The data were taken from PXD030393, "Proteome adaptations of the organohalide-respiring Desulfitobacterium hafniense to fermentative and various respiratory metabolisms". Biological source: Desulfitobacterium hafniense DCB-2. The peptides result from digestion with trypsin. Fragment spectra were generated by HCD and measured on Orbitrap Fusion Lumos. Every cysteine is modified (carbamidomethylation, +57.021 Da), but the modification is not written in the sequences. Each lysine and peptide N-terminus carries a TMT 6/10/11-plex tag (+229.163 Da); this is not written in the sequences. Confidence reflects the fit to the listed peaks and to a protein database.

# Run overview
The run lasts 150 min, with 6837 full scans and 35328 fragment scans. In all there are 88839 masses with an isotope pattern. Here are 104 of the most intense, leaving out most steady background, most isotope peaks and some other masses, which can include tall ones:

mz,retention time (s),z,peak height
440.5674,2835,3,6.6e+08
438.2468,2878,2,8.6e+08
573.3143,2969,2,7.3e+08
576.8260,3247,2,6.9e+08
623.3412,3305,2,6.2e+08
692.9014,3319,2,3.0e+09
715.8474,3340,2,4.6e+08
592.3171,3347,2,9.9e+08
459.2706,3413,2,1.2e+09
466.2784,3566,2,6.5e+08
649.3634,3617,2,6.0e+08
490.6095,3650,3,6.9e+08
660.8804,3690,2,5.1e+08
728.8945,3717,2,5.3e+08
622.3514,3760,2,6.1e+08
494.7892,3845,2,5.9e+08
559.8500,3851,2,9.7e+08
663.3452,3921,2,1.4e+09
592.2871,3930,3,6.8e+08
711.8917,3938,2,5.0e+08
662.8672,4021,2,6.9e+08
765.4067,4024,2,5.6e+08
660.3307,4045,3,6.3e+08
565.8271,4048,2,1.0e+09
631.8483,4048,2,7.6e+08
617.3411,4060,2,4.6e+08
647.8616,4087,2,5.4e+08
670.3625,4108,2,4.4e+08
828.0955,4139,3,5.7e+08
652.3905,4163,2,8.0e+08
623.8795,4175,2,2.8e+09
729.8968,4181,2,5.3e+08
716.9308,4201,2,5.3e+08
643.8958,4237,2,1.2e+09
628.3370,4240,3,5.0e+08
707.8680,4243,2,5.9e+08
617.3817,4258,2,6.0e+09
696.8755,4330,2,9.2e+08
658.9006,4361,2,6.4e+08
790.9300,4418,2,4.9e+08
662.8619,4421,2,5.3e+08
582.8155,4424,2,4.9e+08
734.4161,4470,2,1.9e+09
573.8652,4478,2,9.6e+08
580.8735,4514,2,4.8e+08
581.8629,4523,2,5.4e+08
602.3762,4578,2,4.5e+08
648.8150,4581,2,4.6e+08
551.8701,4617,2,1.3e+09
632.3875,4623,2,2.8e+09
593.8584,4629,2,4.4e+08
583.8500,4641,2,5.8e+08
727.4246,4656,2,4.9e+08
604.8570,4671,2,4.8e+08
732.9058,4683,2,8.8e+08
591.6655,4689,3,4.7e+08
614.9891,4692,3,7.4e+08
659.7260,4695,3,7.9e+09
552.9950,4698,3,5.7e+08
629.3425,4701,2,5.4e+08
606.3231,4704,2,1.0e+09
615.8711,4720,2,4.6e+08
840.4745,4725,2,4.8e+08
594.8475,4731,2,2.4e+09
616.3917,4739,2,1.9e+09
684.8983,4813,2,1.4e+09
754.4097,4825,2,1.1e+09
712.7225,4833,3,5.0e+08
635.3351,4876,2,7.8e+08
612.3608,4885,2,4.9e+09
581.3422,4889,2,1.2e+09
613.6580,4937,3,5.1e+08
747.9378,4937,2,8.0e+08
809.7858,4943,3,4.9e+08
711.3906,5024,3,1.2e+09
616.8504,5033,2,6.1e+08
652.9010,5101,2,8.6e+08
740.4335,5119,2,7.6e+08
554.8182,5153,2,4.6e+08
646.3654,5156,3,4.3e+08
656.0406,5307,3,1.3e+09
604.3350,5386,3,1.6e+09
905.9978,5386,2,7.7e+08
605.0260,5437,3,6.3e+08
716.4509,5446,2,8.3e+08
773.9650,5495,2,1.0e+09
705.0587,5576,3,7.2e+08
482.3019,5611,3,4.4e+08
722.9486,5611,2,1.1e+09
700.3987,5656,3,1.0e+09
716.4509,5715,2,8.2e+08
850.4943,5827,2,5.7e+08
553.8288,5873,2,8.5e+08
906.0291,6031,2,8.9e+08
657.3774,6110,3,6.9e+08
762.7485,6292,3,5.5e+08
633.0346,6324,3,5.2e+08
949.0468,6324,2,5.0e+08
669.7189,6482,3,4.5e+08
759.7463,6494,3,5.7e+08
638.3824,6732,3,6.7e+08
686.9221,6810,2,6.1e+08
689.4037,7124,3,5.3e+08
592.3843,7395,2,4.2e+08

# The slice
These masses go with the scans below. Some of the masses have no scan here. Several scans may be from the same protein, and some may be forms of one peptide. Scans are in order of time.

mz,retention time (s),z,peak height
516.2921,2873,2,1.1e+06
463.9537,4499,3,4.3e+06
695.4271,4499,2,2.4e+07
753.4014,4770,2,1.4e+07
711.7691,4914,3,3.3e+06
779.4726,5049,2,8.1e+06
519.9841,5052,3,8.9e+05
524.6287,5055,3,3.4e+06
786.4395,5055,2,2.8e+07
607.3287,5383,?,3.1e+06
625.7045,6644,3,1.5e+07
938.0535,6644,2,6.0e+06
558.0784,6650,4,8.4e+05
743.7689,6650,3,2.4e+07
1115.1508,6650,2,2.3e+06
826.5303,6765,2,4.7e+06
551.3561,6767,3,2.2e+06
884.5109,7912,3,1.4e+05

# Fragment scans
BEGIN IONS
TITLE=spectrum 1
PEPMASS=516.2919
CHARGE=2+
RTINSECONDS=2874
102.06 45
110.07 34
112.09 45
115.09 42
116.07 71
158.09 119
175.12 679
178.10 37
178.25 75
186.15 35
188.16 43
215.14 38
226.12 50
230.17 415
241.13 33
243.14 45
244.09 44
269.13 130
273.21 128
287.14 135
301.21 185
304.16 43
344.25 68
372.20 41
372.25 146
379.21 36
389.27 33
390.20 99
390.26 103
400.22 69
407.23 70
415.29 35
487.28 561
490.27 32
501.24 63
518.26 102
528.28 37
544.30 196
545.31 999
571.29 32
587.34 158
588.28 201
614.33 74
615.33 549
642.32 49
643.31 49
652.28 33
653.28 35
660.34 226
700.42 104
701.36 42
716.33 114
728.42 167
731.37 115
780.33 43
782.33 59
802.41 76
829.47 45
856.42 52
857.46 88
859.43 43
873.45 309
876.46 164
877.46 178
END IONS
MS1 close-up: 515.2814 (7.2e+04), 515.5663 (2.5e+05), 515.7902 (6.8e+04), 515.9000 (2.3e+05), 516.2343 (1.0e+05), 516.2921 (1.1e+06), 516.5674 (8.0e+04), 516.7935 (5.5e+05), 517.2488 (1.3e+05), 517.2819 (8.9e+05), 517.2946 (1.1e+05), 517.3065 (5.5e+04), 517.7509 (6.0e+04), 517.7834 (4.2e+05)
Fragment assignments: 175.12 y(1) | 304.16 y(2) | 545.31 y(5) | 660.34 y(6) | 731.37 y(7) | 301.21 b(1) | 372.25 b(2) | 487.28 b(3) | 544.30 b(4) | 615.33 b(5) | 728.42 b(6) | 857.46 b(7) | 158.09 y(1)-NH3 | 287.14 y(2)-NH3 | 400.22 y(3)-NH3 | 528.28 y(5)-NH3 | 642.32 y(6)-H2O | 643.31 y(6)-NH3 | 273.21 a(1) | 344.25 a(2) | 587.34 a(5) | 700.42 a(6) | 829.47 a(7) | 215.14 IE-CO internal | 243.14 IE internal | 244.09 ADG internal | 102.06 E immonium | 112.09 R-NH3 immonium | 230.17 cleaved tag
Leading candidate: AADGAIER
Match confidence: secure, 99%
Could also be: n/a
Source protein: Ferredoxin (Dhaf_3310, B8G2H8)

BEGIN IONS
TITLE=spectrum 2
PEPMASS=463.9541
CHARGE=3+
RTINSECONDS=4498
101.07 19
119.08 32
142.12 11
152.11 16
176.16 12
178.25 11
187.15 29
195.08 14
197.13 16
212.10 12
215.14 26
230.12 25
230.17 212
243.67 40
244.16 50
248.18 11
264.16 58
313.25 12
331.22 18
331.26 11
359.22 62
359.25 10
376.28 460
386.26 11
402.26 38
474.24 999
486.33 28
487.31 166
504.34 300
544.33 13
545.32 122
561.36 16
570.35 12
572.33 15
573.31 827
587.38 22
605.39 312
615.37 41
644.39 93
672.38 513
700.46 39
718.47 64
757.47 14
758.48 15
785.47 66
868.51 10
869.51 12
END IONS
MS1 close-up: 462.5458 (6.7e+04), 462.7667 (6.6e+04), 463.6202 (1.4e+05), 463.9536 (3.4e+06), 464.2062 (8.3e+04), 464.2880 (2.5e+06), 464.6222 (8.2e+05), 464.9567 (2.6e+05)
Fragment assignments: 376.28 y(1) | 504.34 y(2) | 605.39 y(3) | 718.47 y(4) | 359.22 b(1) | 474.24 b(2) | 573.31 b(3) | 672.38 b(4) | 785.47 b(5) | 359.25 y(1)-NH3 | 486.33 y(2)-H2O | 487.31 y(2)-NH3 | 244.16 y(2)-NH3^2 | 587.38 y(3)-H2O | 700.46 y(4)-H2O | 868.51 b(6)-H2O | 331.22 a(1) | 545.32 a(3) | 644.39 a(4) | 757.47 a(5) | 187.15 LT-CO internal | 197.13 LT-H2O internal | 212.10 TQ-H2O internal | 215.14 LT internal | 230.12 TQ internal | 101.07 Q immonium | 230.17 cleaved tag
Leading candidate: EDVVLTQK
Match confidence: secure, 99%
Could also be: n/a
Source protein: Ferredoxin (Dhaf_3310, B8G2H8)

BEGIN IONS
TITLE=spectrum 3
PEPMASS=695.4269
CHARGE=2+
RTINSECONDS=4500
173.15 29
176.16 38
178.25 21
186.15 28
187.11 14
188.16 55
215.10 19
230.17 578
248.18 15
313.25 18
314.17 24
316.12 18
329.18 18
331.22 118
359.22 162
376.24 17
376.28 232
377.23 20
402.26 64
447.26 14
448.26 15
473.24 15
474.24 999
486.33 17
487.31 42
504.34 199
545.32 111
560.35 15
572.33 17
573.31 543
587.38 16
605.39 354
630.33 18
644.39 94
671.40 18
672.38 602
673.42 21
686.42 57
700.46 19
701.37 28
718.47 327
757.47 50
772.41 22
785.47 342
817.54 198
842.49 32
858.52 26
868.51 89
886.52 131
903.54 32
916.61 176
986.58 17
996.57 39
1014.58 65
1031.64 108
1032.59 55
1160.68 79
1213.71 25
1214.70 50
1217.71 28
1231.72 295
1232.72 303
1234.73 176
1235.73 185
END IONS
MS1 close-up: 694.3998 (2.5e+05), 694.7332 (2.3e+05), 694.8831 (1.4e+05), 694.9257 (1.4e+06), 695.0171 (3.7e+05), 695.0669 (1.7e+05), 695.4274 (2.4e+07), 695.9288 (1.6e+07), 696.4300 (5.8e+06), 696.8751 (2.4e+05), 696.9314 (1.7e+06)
The same neutral mass as scan 2, at another charge and at about the same time. The peaks in common include scan 2's b(2), b(3), b(4), b(5), y(1), y(2), y(3) and y(4).
Fragment assignments: 376.28 y(1) | 504.34 y(2) | 605.39 y(3) | 718.47 y(4) | 817.54 y(5) | 916.61 y(6) | 1031.64 y(7) | 359.22 b(1) | 474.24 b(2) | 573.31 b(3) | 672.38 b(4) | 785.47 b(5) | 886.52 b(6) | 1014.58 b(7) | 486.33 y(2)-H2O | 487.31 y(2)-NH3 | 587.38 y(3)-H2O | 700.46 y(4)-H2O | 868.51 b(6)-H2O | 996.57 b(7)-H2O | 331.22 a(1) | 545.32 a(3) | 644.39 a(4) | 757.47 a(5) | 858.52 a(6) | 986.58 a(7) | 686.42 prec-H2O^2 | 187.11 DV-CO internal | 215.10 DV internal | 314.17 DVV internal | 230.17 cleaved tag
Leading candidate: EDVVLTQK
Match confidence: secure, 99%
Could also be: n/a
Source protein: Ferredoxin (Dhaf_3310, B8G2H8)

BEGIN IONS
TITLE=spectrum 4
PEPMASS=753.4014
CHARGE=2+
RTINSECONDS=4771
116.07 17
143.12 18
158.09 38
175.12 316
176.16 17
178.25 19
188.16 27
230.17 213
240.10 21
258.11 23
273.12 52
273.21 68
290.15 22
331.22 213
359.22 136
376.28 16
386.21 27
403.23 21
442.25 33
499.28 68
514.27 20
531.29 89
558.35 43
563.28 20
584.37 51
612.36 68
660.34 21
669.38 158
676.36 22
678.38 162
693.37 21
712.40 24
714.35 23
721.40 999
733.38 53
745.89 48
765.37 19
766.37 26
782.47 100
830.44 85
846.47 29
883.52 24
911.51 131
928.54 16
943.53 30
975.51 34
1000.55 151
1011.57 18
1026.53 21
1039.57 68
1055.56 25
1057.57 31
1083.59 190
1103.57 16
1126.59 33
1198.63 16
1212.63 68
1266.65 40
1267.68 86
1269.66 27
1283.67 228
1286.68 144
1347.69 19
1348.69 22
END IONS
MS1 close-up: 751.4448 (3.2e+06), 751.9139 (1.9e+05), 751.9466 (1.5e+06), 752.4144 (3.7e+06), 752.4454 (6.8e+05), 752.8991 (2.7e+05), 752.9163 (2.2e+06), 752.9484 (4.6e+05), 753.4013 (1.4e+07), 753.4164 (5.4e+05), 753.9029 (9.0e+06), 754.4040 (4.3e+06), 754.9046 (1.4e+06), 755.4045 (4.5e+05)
Fragment assignments: 175.12 y(1) | 290.15 y(2) | 403.23 y(3) | 531.29 y(4) | 660.34 y(5) | 830.44 y(7) | 943.53 y(8) | 1000.55 y(9) | 359.22 b(1) | 563.28 b(3) | 676.36 b(4) | 733.38 b(5) | 846.47 b(6) | 975.51 b(7) | 1103.57 b(8) | 158.09 y(1)-NH3 | 273.12 y(2)-NH3 | 386.21 y(3)-NH3 | 514.27 y(4)-NH3 | 1083.59 y(10)-CH4SO | 442.25 b(2)-CH4SO | 499.28 b(3)-CH4SO | 612.36 b(4)-CH4SO | 669.38 b(5)-CH4SO | 782.47 b(6)-CH4SO | 911.51 b(7)-CH4SO | 1039.57 b(8)-CH4SO | 1267.68 b(10)-CH4SO | 331.22 a(1) | 721.40 prec-CH4SO^2 | 230.17 cleaved tag
Leading candidate: EM[+15.9949]GIGLEQLDR
Match confidence: secure, 99%
Could also be: n/a
Source protein: Ferredoxin (Dhaf_3310, B8G2H8)

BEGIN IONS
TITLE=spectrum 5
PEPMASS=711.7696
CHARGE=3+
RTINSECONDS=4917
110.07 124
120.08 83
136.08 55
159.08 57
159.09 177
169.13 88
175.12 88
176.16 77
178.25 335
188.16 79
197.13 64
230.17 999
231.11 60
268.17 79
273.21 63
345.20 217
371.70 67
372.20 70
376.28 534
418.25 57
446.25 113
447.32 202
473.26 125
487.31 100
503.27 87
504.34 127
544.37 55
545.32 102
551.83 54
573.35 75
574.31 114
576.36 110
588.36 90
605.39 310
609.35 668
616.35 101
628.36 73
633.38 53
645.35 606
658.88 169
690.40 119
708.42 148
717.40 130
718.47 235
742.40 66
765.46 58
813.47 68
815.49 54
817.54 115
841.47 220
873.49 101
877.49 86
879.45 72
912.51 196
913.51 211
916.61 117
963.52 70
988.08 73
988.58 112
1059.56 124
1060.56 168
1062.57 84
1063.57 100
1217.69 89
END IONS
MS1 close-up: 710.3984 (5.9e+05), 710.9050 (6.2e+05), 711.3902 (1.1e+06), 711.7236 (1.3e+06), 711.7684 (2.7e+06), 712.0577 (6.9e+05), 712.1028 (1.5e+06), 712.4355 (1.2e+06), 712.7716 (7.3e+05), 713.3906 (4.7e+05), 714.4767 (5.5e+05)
Relative to scan 2, the neutral mass is about 743.45 Da heavier. The peaks in common include scan 2's y(1), y(2), y(3) and y(4). Shifted by that mass: scan 2's b(2) to 1217.69 (b(7) here).
Fragment assignments: 376.28 y(1) | 504.34 y(2) | 605.39 y(3) | 718.47 y(4) | 817.54 y(5) | 916.61 y(6) | 345.20 b(1) | 446.25 b(2) | 503.27 b(3) | 616.35 b(4) | 487.31 b(5)^2 | 551.83 b(6)^2 | 1217.69 b(7) | 609.35 b(7)^2 | 658.88 b(8)^2 | 708.42 b(9)^2 | 815.49 b(11)^2 | 588.36 y(3)-NH3 | 418.25 a(2) | 230.17 cleaved tag
Leading candidate: DTGLKEDVVLTQK
Match confidence: secure, 99%
Could also be: n/a
Source protein: Ferredoxin (Dhaf_3310, B8G2H8)

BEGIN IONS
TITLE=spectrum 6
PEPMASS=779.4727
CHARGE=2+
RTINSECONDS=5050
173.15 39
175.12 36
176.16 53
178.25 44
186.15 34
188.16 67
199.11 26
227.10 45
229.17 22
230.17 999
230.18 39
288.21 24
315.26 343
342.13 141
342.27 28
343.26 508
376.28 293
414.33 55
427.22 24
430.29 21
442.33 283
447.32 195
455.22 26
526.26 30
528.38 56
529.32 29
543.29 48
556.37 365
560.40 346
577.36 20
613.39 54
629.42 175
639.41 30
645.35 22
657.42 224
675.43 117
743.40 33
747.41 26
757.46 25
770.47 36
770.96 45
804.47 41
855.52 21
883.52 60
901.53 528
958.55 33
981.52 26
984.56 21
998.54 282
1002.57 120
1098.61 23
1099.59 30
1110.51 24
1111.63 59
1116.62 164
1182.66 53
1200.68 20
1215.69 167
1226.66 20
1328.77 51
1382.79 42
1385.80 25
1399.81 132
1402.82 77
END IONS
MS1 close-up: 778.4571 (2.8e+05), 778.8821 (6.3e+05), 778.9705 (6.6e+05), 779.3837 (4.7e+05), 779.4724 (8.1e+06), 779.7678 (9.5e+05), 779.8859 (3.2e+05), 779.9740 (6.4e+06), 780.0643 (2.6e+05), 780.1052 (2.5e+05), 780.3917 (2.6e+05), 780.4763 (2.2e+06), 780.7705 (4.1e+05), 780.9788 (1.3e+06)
Fragment assignments: 376.28 y(1) | 447.32 y(2) | 560.40 y(3) | 675.43 y(4) | 804.47 y(5) | 901.53 y(6) | 1002.57 y(7) | 1116.62 y(8) | 1215.69 y(9) | 343.26 b(1) | 442.33 b(2) | 556.37 b(3) | 657.42 b(4) | 883.52 b(6) | 998.54 b(7) | 1111.63 b(8) | 1182.66 b(9) | 430.29 y(2)-NH3 | 984.56 y(7)-H2O | 1098.61 y(8)-H2O | 1099.59 y(8)-NH3 | 639.41 b(4)-H2O | 981.52 b(7)-NH3 | 315.26 a(1) | 414.33 a(2) | 528.38 a(3) | 629.42 a(4) | 855.52 a(6) | 770.47 prec-H2O^2 | 770.96 prec-NH3^2 | 199.11 TP internal | 227.10 PE internal | 342.13 PED internal | 455.22 PEDL internal | 526.26 PEDLA internal | 230.17 cleaved tag
Leading candidate: IVNTPEDLAK
Match confidence: secure, 99%
Could also be: n/a
Source protein: Ferredoxin (Dhaf_3310, B8G2H8)

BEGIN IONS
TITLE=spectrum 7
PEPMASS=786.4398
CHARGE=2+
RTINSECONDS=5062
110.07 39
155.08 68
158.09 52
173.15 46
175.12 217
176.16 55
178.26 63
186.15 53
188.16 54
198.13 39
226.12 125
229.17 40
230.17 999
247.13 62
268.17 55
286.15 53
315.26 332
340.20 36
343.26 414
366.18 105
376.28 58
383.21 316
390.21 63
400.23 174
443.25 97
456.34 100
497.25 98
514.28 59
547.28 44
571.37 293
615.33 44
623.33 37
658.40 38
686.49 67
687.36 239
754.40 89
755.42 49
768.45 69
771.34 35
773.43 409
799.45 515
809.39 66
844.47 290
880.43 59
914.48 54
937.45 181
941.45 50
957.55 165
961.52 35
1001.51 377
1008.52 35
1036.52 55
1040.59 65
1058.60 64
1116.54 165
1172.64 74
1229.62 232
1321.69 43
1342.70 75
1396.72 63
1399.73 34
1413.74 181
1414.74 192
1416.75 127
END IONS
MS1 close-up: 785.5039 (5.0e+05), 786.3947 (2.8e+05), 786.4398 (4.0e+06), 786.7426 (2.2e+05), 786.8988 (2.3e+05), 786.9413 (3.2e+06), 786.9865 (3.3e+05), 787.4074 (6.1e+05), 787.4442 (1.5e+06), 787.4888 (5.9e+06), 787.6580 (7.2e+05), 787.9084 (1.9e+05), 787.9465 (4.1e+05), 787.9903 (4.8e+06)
Fragment assignments: 175.12 y(1) | 400.23 y(3) | 514.28 y(4) | 615.33 y(5) | 799.45 y(7) | 914.48 y(8) | 1001.51 y(9) | 1116.54 y(10) | 1229.62 y(11) | 343.26 b(1) | 456.34 b(2) | 571.37 b(3) | 658.40 b(4) | 773.43 b(5) | 844.47 b(6) | 957.55 b(7) | 1058.60 b(8) | 1172.64 b(9) | 158.09 y(1)-NH3 | 286.15 y(2)-NH3 | 383.21 y(3)-NH3 | 497.25 y(4)-NH3 | 755.42 b(5)-H2O | 1040.59 b(8)-H2O | 315.26 a(1) | 198.13 PQ-CO internal | 226.12 PQ internal | 230.17 cleaved tag
Leading candidate: ILDSDALTNPQR
Match confidence: secure, 99%
Could also be: n/a
Source protein: Ferredoxin (Dhaf_3310, B8G2H8)

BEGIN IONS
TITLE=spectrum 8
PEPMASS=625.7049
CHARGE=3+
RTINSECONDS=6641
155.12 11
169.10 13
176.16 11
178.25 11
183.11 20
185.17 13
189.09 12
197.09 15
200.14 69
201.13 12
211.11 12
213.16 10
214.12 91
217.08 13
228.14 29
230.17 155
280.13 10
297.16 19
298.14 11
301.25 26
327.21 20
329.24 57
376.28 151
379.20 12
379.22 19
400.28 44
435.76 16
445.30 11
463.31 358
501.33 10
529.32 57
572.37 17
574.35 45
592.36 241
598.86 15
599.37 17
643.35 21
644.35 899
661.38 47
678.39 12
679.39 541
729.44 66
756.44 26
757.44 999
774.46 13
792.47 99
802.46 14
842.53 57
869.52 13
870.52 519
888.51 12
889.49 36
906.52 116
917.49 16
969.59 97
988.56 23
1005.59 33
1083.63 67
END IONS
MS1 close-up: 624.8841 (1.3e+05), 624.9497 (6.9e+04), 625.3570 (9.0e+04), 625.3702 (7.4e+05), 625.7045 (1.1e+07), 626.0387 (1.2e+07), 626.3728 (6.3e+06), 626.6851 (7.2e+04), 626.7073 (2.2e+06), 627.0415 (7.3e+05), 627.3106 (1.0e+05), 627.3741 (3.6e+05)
Fragment assignments: 376.28 y(1) | 463.31 y(2) | 592.36 y(3) | 679.39 y(4) | 792.47 y(5) | 906.52 y(6) | 1005.59 y(7) | 329.24 b(1) | 400.28 b(2) | 529.32 b(3) | 644.35 b(4) | 757.44 b(5) | 870.52 b(6) | 969.59 b(7) | 1083.63 b(8) | 445.30 y(2)-H2O | 574.35 y(3)-H2O | 661.38 y(4)-H2O | 774.46 y(5)-H2O | 888.51 y(6)-H2O | 889.49 y(6)-NH3 | 988.56 y(7)-NH3 | 301.25 a(1) | 501.33 a(3) | 729.44 a(5) | 842.53 a(6) | 183.11 LS-H2O internal | 185.17 IV-CO internal | 189.09 SE-CO internal | 200.14 NL-CO internal | 201.13 LS internal | 213.16 IV internal | 214.12 VN internal | 217.08 SE internal | 228.14 NL internal | 327.21 IVN internal | 230.17 cleaved tag
Leading candidate: VAEDLIVNLSESK
Match confidence: secure, 99%
Could also be: n/a
Source protein: Ferredoxin (Dhaf_3310, B8G2H8)

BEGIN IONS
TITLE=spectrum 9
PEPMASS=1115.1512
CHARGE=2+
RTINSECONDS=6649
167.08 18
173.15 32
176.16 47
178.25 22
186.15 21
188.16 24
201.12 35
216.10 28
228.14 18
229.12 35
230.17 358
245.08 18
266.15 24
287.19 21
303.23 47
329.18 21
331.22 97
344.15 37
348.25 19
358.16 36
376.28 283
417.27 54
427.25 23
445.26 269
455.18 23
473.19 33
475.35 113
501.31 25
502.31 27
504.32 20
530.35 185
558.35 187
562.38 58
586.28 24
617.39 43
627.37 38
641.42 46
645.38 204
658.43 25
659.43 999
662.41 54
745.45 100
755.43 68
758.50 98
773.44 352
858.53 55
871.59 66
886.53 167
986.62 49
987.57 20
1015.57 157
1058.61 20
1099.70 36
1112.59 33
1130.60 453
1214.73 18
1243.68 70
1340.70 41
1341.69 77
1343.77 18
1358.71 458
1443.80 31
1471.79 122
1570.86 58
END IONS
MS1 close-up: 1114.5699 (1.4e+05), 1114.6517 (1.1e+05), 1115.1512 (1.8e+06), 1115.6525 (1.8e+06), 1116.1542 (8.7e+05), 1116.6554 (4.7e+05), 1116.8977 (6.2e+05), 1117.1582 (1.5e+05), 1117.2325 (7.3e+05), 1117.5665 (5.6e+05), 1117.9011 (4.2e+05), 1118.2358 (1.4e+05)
Fragment assignments: 376.28 y(1) | 475.35 y(2) | 562.38 y(3) | 659.43 y(4) | 758.50 y(5) | 871.59 y(6) | 986.62 y(7) | 1099.70 y(8) | 1214.73 y(9) | 1343.77 y(10) | 331.22 b(1) | 445.26 b(2) | 558.35 b(3) | 645.38 b(4) | 773.44 b(5) | 886.53 b(6) | 1015.57 b(7) | 1130.60 b(8) | 1243.68 b(9) | 1358.71 b(10) | 1471.79 b(11) | 1570.86 b(12) | 641.42 y(4)-H2O | 427.25 b(2)-H2O | 627.37 b(4)-H2O | 755.43 b(5)-H2O | 1112.59 b(8)-H2O | 1340.70 b(10)-H2O | 1341.69 b(10)-NH3 | 303.23 a(1) | 417.27 a(2) | 530.35 a(3) | 617.39 a(4) | 745.45 a(5) | 858.53 a(6) | 987.57 a(7) | 1443.80 a(11) | 201.12 LS internal | 216.10 SQ internal | 228.14 NL internal | 229.12 DI internal | 245.08 ED internal | 329.18 LSQ internal | 344.15 DID internal | 358.16 LED internal | 473.19 EDID internal | 230.17 cleaved tag
Leading candidate: TNLSQLEDIDLVPSVK
Match confidence: secure, 99%
Could also be: n/a
Source protein: Ferredoxin (Dhaf_3310, B8G2H8)

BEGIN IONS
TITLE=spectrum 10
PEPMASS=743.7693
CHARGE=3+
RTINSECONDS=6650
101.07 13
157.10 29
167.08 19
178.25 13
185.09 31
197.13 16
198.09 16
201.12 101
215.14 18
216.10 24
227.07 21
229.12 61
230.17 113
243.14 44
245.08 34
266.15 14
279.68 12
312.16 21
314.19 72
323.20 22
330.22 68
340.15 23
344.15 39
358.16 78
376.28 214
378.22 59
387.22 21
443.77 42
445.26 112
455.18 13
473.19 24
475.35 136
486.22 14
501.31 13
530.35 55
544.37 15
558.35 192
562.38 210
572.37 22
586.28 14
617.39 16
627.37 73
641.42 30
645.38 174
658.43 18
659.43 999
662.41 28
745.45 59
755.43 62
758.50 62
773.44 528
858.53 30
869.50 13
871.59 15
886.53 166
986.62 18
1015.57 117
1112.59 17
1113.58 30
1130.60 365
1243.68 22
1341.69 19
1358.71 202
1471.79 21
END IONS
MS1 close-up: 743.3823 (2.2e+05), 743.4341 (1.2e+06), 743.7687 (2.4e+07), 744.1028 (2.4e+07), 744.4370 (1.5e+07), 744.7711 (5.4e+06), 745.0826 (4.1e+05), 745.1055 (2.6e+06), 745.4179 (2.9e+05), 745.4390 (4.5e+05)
The same neutral mass as scan 9, in a different charge state and at about the same time. The peaks in common include that scan's b(11), y(1), y(2), y(3), y(4), y(5), y(6) and y(7).
Fragment assignments: 376.28 y(1) | 475.35 y(2) | 562.38 y(3) | 659.43 y(4) | 330.22 y(4)^2 | 758.50 y(5) | 871.59 y(6) | 986.62 y(7) | 445.26 b(2) | 558.35 b(3) | 645.38 b(4) | 773.44 b(5) | 886.53 b(6) | 1015.57 b(7) | 1130.60 b(8) | 1243.68 b(9) | 1358.71 b(10) | 1471.79 b(11) | 544.37 y(3)-H2O | 641.42 y(4)-H2O | 627.37 b(4)-H2O | 755.43 b(5)-H2O | 869.50 b(6)-NH3 | 1112.59 b(8)-H2O | 1113.58 b(8)-NH3 | 1341.69 b(10)-NH3 | 530.35 a(3) | 617.39 a(4) | 745.45 a(5) | 858.53 a(6) | 157.10 PS-CO internal | 167.08 PS-H2O internal | 185.09 PS internal | 197.13 VP internal | 198.09 SQ-H2O internal | 201.12 LS internal | 215.14 LE-CO internal | 216.10 SQ internal | 227.07 ED-H2O internal | 229.12 DI internal | 243.14 LE internal | 245.08 ED internal | 340.15 LED-H2O internal | 344.15 DID internal | 358.16 LED internal | 473.19 EDID internal | 486.22 QLED internal | 101.07 Q immonium | 230.17 cleaved tag
Leading candidate: TNLSQLEDIDLVPSVK
Match confidence: secure, 99%
Could also be: n/a
Source protein: Ferredoxin (Dhaf_3310, B8G2H8)

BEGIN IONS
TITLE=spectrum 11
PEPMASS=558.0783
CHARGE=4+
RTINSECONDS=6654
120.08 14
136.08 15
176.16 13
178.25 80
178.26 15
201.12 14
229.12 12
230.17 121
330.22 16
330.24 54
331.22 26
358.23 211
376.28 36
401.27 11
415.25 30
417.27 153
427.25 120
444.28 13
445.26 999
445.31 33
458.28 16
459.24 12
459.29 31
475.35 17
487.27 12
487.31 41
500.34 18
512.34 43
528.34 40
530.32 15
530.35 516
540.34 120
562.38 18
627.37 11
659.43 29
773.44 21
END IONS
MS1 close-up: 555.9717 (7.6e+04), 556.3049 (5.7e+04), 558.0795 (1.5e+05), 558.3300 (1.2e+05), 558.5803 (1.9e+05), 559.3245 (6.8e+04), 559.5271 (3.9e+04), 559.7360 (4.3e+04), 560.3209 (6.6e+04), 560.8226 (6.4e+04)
Same neutral mass as scan 10, in a different charge state and at about the same time. The peaks in common include scan 10's b(2), b(5), y(1), y(2), y(3), y(4) and y(4)^2.
Fragment assignments: 376.28 y(1) | 475.35 y(2) | 562.38 y(3) | 659.43 y(4) | 330.22 y(4)^2 | 331.22 b(1) | 445.26 b(2) | 773.44 b(5) | 427.25 b(2)-H2O | 540.34 b(3)-H2O | 627.37 b(4)-H2O | 417.27 a(2) | 530.35 a(3) | 201.12 LS internal | 229.12 DI internal | 230.17 cleaved tag
Leading candidate: TNLSQLEDIDLVPSVK
Match confidence: probable, 90%
Could also be: n/a
Source protein: Ferredoxin (Dhaf_3310, B8G2H8)

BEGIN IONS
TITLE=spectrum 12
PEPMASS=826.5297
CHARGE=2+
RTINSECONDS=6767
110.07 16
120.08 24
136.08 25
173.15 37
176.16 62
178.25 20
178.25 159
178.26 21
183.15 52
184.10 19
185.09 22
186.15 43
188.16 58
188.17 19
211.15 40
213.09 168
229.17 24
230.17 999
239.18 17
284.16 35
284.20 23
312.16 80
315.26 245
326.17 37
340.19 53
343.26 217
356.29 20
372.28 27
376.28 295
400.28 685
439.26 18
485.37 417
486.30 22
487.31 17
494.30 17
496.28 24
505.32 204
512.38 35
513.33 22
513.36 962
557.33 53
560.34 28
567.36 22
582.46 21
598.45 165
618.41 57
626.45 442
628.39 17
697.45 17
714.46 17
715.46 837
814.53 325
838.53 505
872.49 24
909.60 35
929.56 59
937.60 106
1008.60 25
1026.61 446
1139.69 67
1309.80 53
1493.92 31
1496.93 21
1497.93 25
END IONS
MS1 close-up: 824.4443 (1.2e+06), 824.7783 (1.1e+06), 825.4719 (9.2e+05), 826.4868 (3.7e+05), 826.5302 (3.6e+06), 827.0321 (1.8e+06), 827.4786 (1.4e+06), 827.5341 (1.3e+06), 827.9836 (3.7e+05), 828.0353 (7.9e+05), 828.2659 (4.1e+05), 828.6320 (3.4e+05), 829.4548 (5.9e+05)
Fragment assignments: 376.28 y(1) | 505.32 y(2) | 618.41 y(3) | 715.46 y(4) | 814.53 y(5) | 929.56 y(6) | 1026.61 y(7) | 1139.69 y(8) | 1309.80 y(10) | 343.26 b(1) | 400.28 b(2) | 513.36 b(3) | 626.45 b(4) | 838.53 b(6) | 937.60 b(7) | 487.31 y(2)-H2O | 697.45 y(4)-H2O | 1008.60 y(7)-H2O | 315.26 a(1) | 372.28 a(2) | 485.37 a(3) | 598.45 a(4) | 909.60 a(7) | 183.15 LP-CO internal | 185.09 PD-CO internal | 211.15 LP internal | 213.09 PD internal | 284.20 GLL internal | 312.16 PDV internal | 326.17 LPD internal | 340.19 PLE internal | 439.26 LLPD internal | 230.17 cleaved tag
Leading candidate: IGLLPDVPLEK
Match confidence: secure, 99%
Could also be: n/a
Source protein: Ferredoxin (Dhaf_3310, B8G2H8)

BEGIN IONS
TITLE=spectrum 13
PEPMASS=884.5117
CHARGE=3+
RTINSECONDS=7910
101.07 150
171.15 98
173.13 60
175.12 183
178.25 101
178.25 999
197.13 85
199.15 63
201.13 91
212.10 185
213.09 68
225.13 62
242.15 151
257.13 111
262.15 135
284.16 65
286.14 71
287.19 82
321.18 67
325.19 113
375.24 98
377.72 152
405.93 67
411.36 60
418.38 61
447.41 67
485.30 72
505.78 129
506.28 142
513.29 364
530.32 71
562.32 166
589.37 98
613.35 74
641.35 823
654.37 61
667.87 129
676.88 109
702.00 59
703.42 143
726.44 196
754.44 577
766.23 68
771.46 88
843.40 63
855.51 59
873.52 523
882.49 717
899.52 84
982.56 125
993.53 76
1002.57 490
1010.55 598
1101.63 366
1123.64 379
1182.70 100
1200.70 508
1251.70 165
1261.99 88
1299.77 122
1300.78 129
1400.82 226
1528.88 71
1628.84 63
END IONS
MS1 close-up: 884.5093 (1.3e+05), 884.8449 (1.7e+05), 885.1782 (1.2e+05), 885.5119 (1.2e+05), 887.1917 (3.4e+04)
Fragment assignments: 175.12 y(1) | 262.15 y(2) | 375.24 y(3) | 589.37 y(5) | 703.42 y(6) | 873.52 y(8) | 1002.57 y(9) | 1101.63 y(10) | 1200.70 y(11) | 1299.77 y(12) | 1400.82 y(13) | 1528.88 y(14) | 287.19 b(1) | 513.29 b(3) | 641.35 b(4) | 754.44 b(5) | 882.49 b(6) | 1010.55 b(7) | 1123.64 b(8) | 1251.70 b(9) | 855.51 y(8)-H2O | 1182.70 y(11)-H2O | 993.53 b(7)-NH3 | 485.30 a(3) | 613.35 a(4) | 726.44 a(5) | 982.56 a(7) | 171.15 VV-CO internal | 173.13 TV-CO internal | 199.15 VV internal | 201.13 TV internal | 242.15 QL internal | 257.13 QQ internal | 286.14 VEG internal | 101.07 Q immonium | 1300.78 y(12) isotope
Leading candidate: GPEQLQQLQTVVVEGLNTIISR
Match confidence: secure, 99%
Could also be: n/a
Source protein: Ferredoxin (Dhaf_3310, B8G2H8)

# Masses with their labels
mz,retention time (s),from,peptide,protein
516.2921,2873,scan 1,AADGAIER,Ferredoxin (B8G2H8)
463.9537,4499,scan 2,EDVVLTQK,Ferredoxin (B8G2H8)
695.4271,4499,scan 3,EDVVLTQK,Ferredoxin (B8G2H8)
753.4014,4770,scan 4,EM[+15.9949]GIGLEQLDR,Ferredoxin (B8G2H8)
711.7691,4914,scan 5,DTGLKEDVVLTQK,Ferredoxin (B8G2H8)
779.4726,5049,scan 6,IVNTPEDLAK,Ferredoxin (B8G2H8)
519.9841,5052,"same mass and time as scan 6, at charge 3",IVNTPEDLAK,Ferredoxin (B8G2H8)
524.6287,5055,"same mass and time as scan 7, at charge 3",ILDSDALTNPQR,Ferredoxin (B8G2H8)
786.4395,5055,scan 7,ILDSDALTNPQR,Ferredoxin (B8G2H8)
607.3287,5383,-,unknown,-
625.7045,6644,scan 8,VAEDLIVNLSESK,Ferredoxin (B8G2H8)
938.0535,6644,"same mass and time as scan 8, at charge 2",VAEDLIVNLSESK,Ferredoxin (B8G2H8)
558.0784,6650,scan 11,TNLSQLEDIDLVPSVK,Ferredoxin (B8G2H8)
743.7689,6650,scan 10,TNLSQLEDIDLVPSVK,Ferredoxin (B8G2H8)
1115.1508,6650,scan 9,TNLSQLEDIDLVPSVK,Ferredoxin (B8G2H8)
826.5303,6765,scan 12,IGLLPDVPLEK,Ferredoxin (B8G2H8)
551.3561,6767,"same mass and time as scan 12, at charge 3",IGLLPDVPLEK,Ferredoxin (B8G2H8)
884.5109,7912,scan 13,GPEQLQQLQTVVVEGLNTIISR,Ferredoxin (B8G2H8)

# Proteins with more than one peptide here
- Scans 1, 2, 3, 4, 5, 6, 7, 8, 9, 10, 11, 12 and 13: 10 peptides of Ferredoxin (Dhaf_3310, B8G2H8). These scans cover residues 81-93, 100-115, 211-222, 238-259, 395-402, 446-455, 480-492, 514-524 and 543-553 of its 608 residues.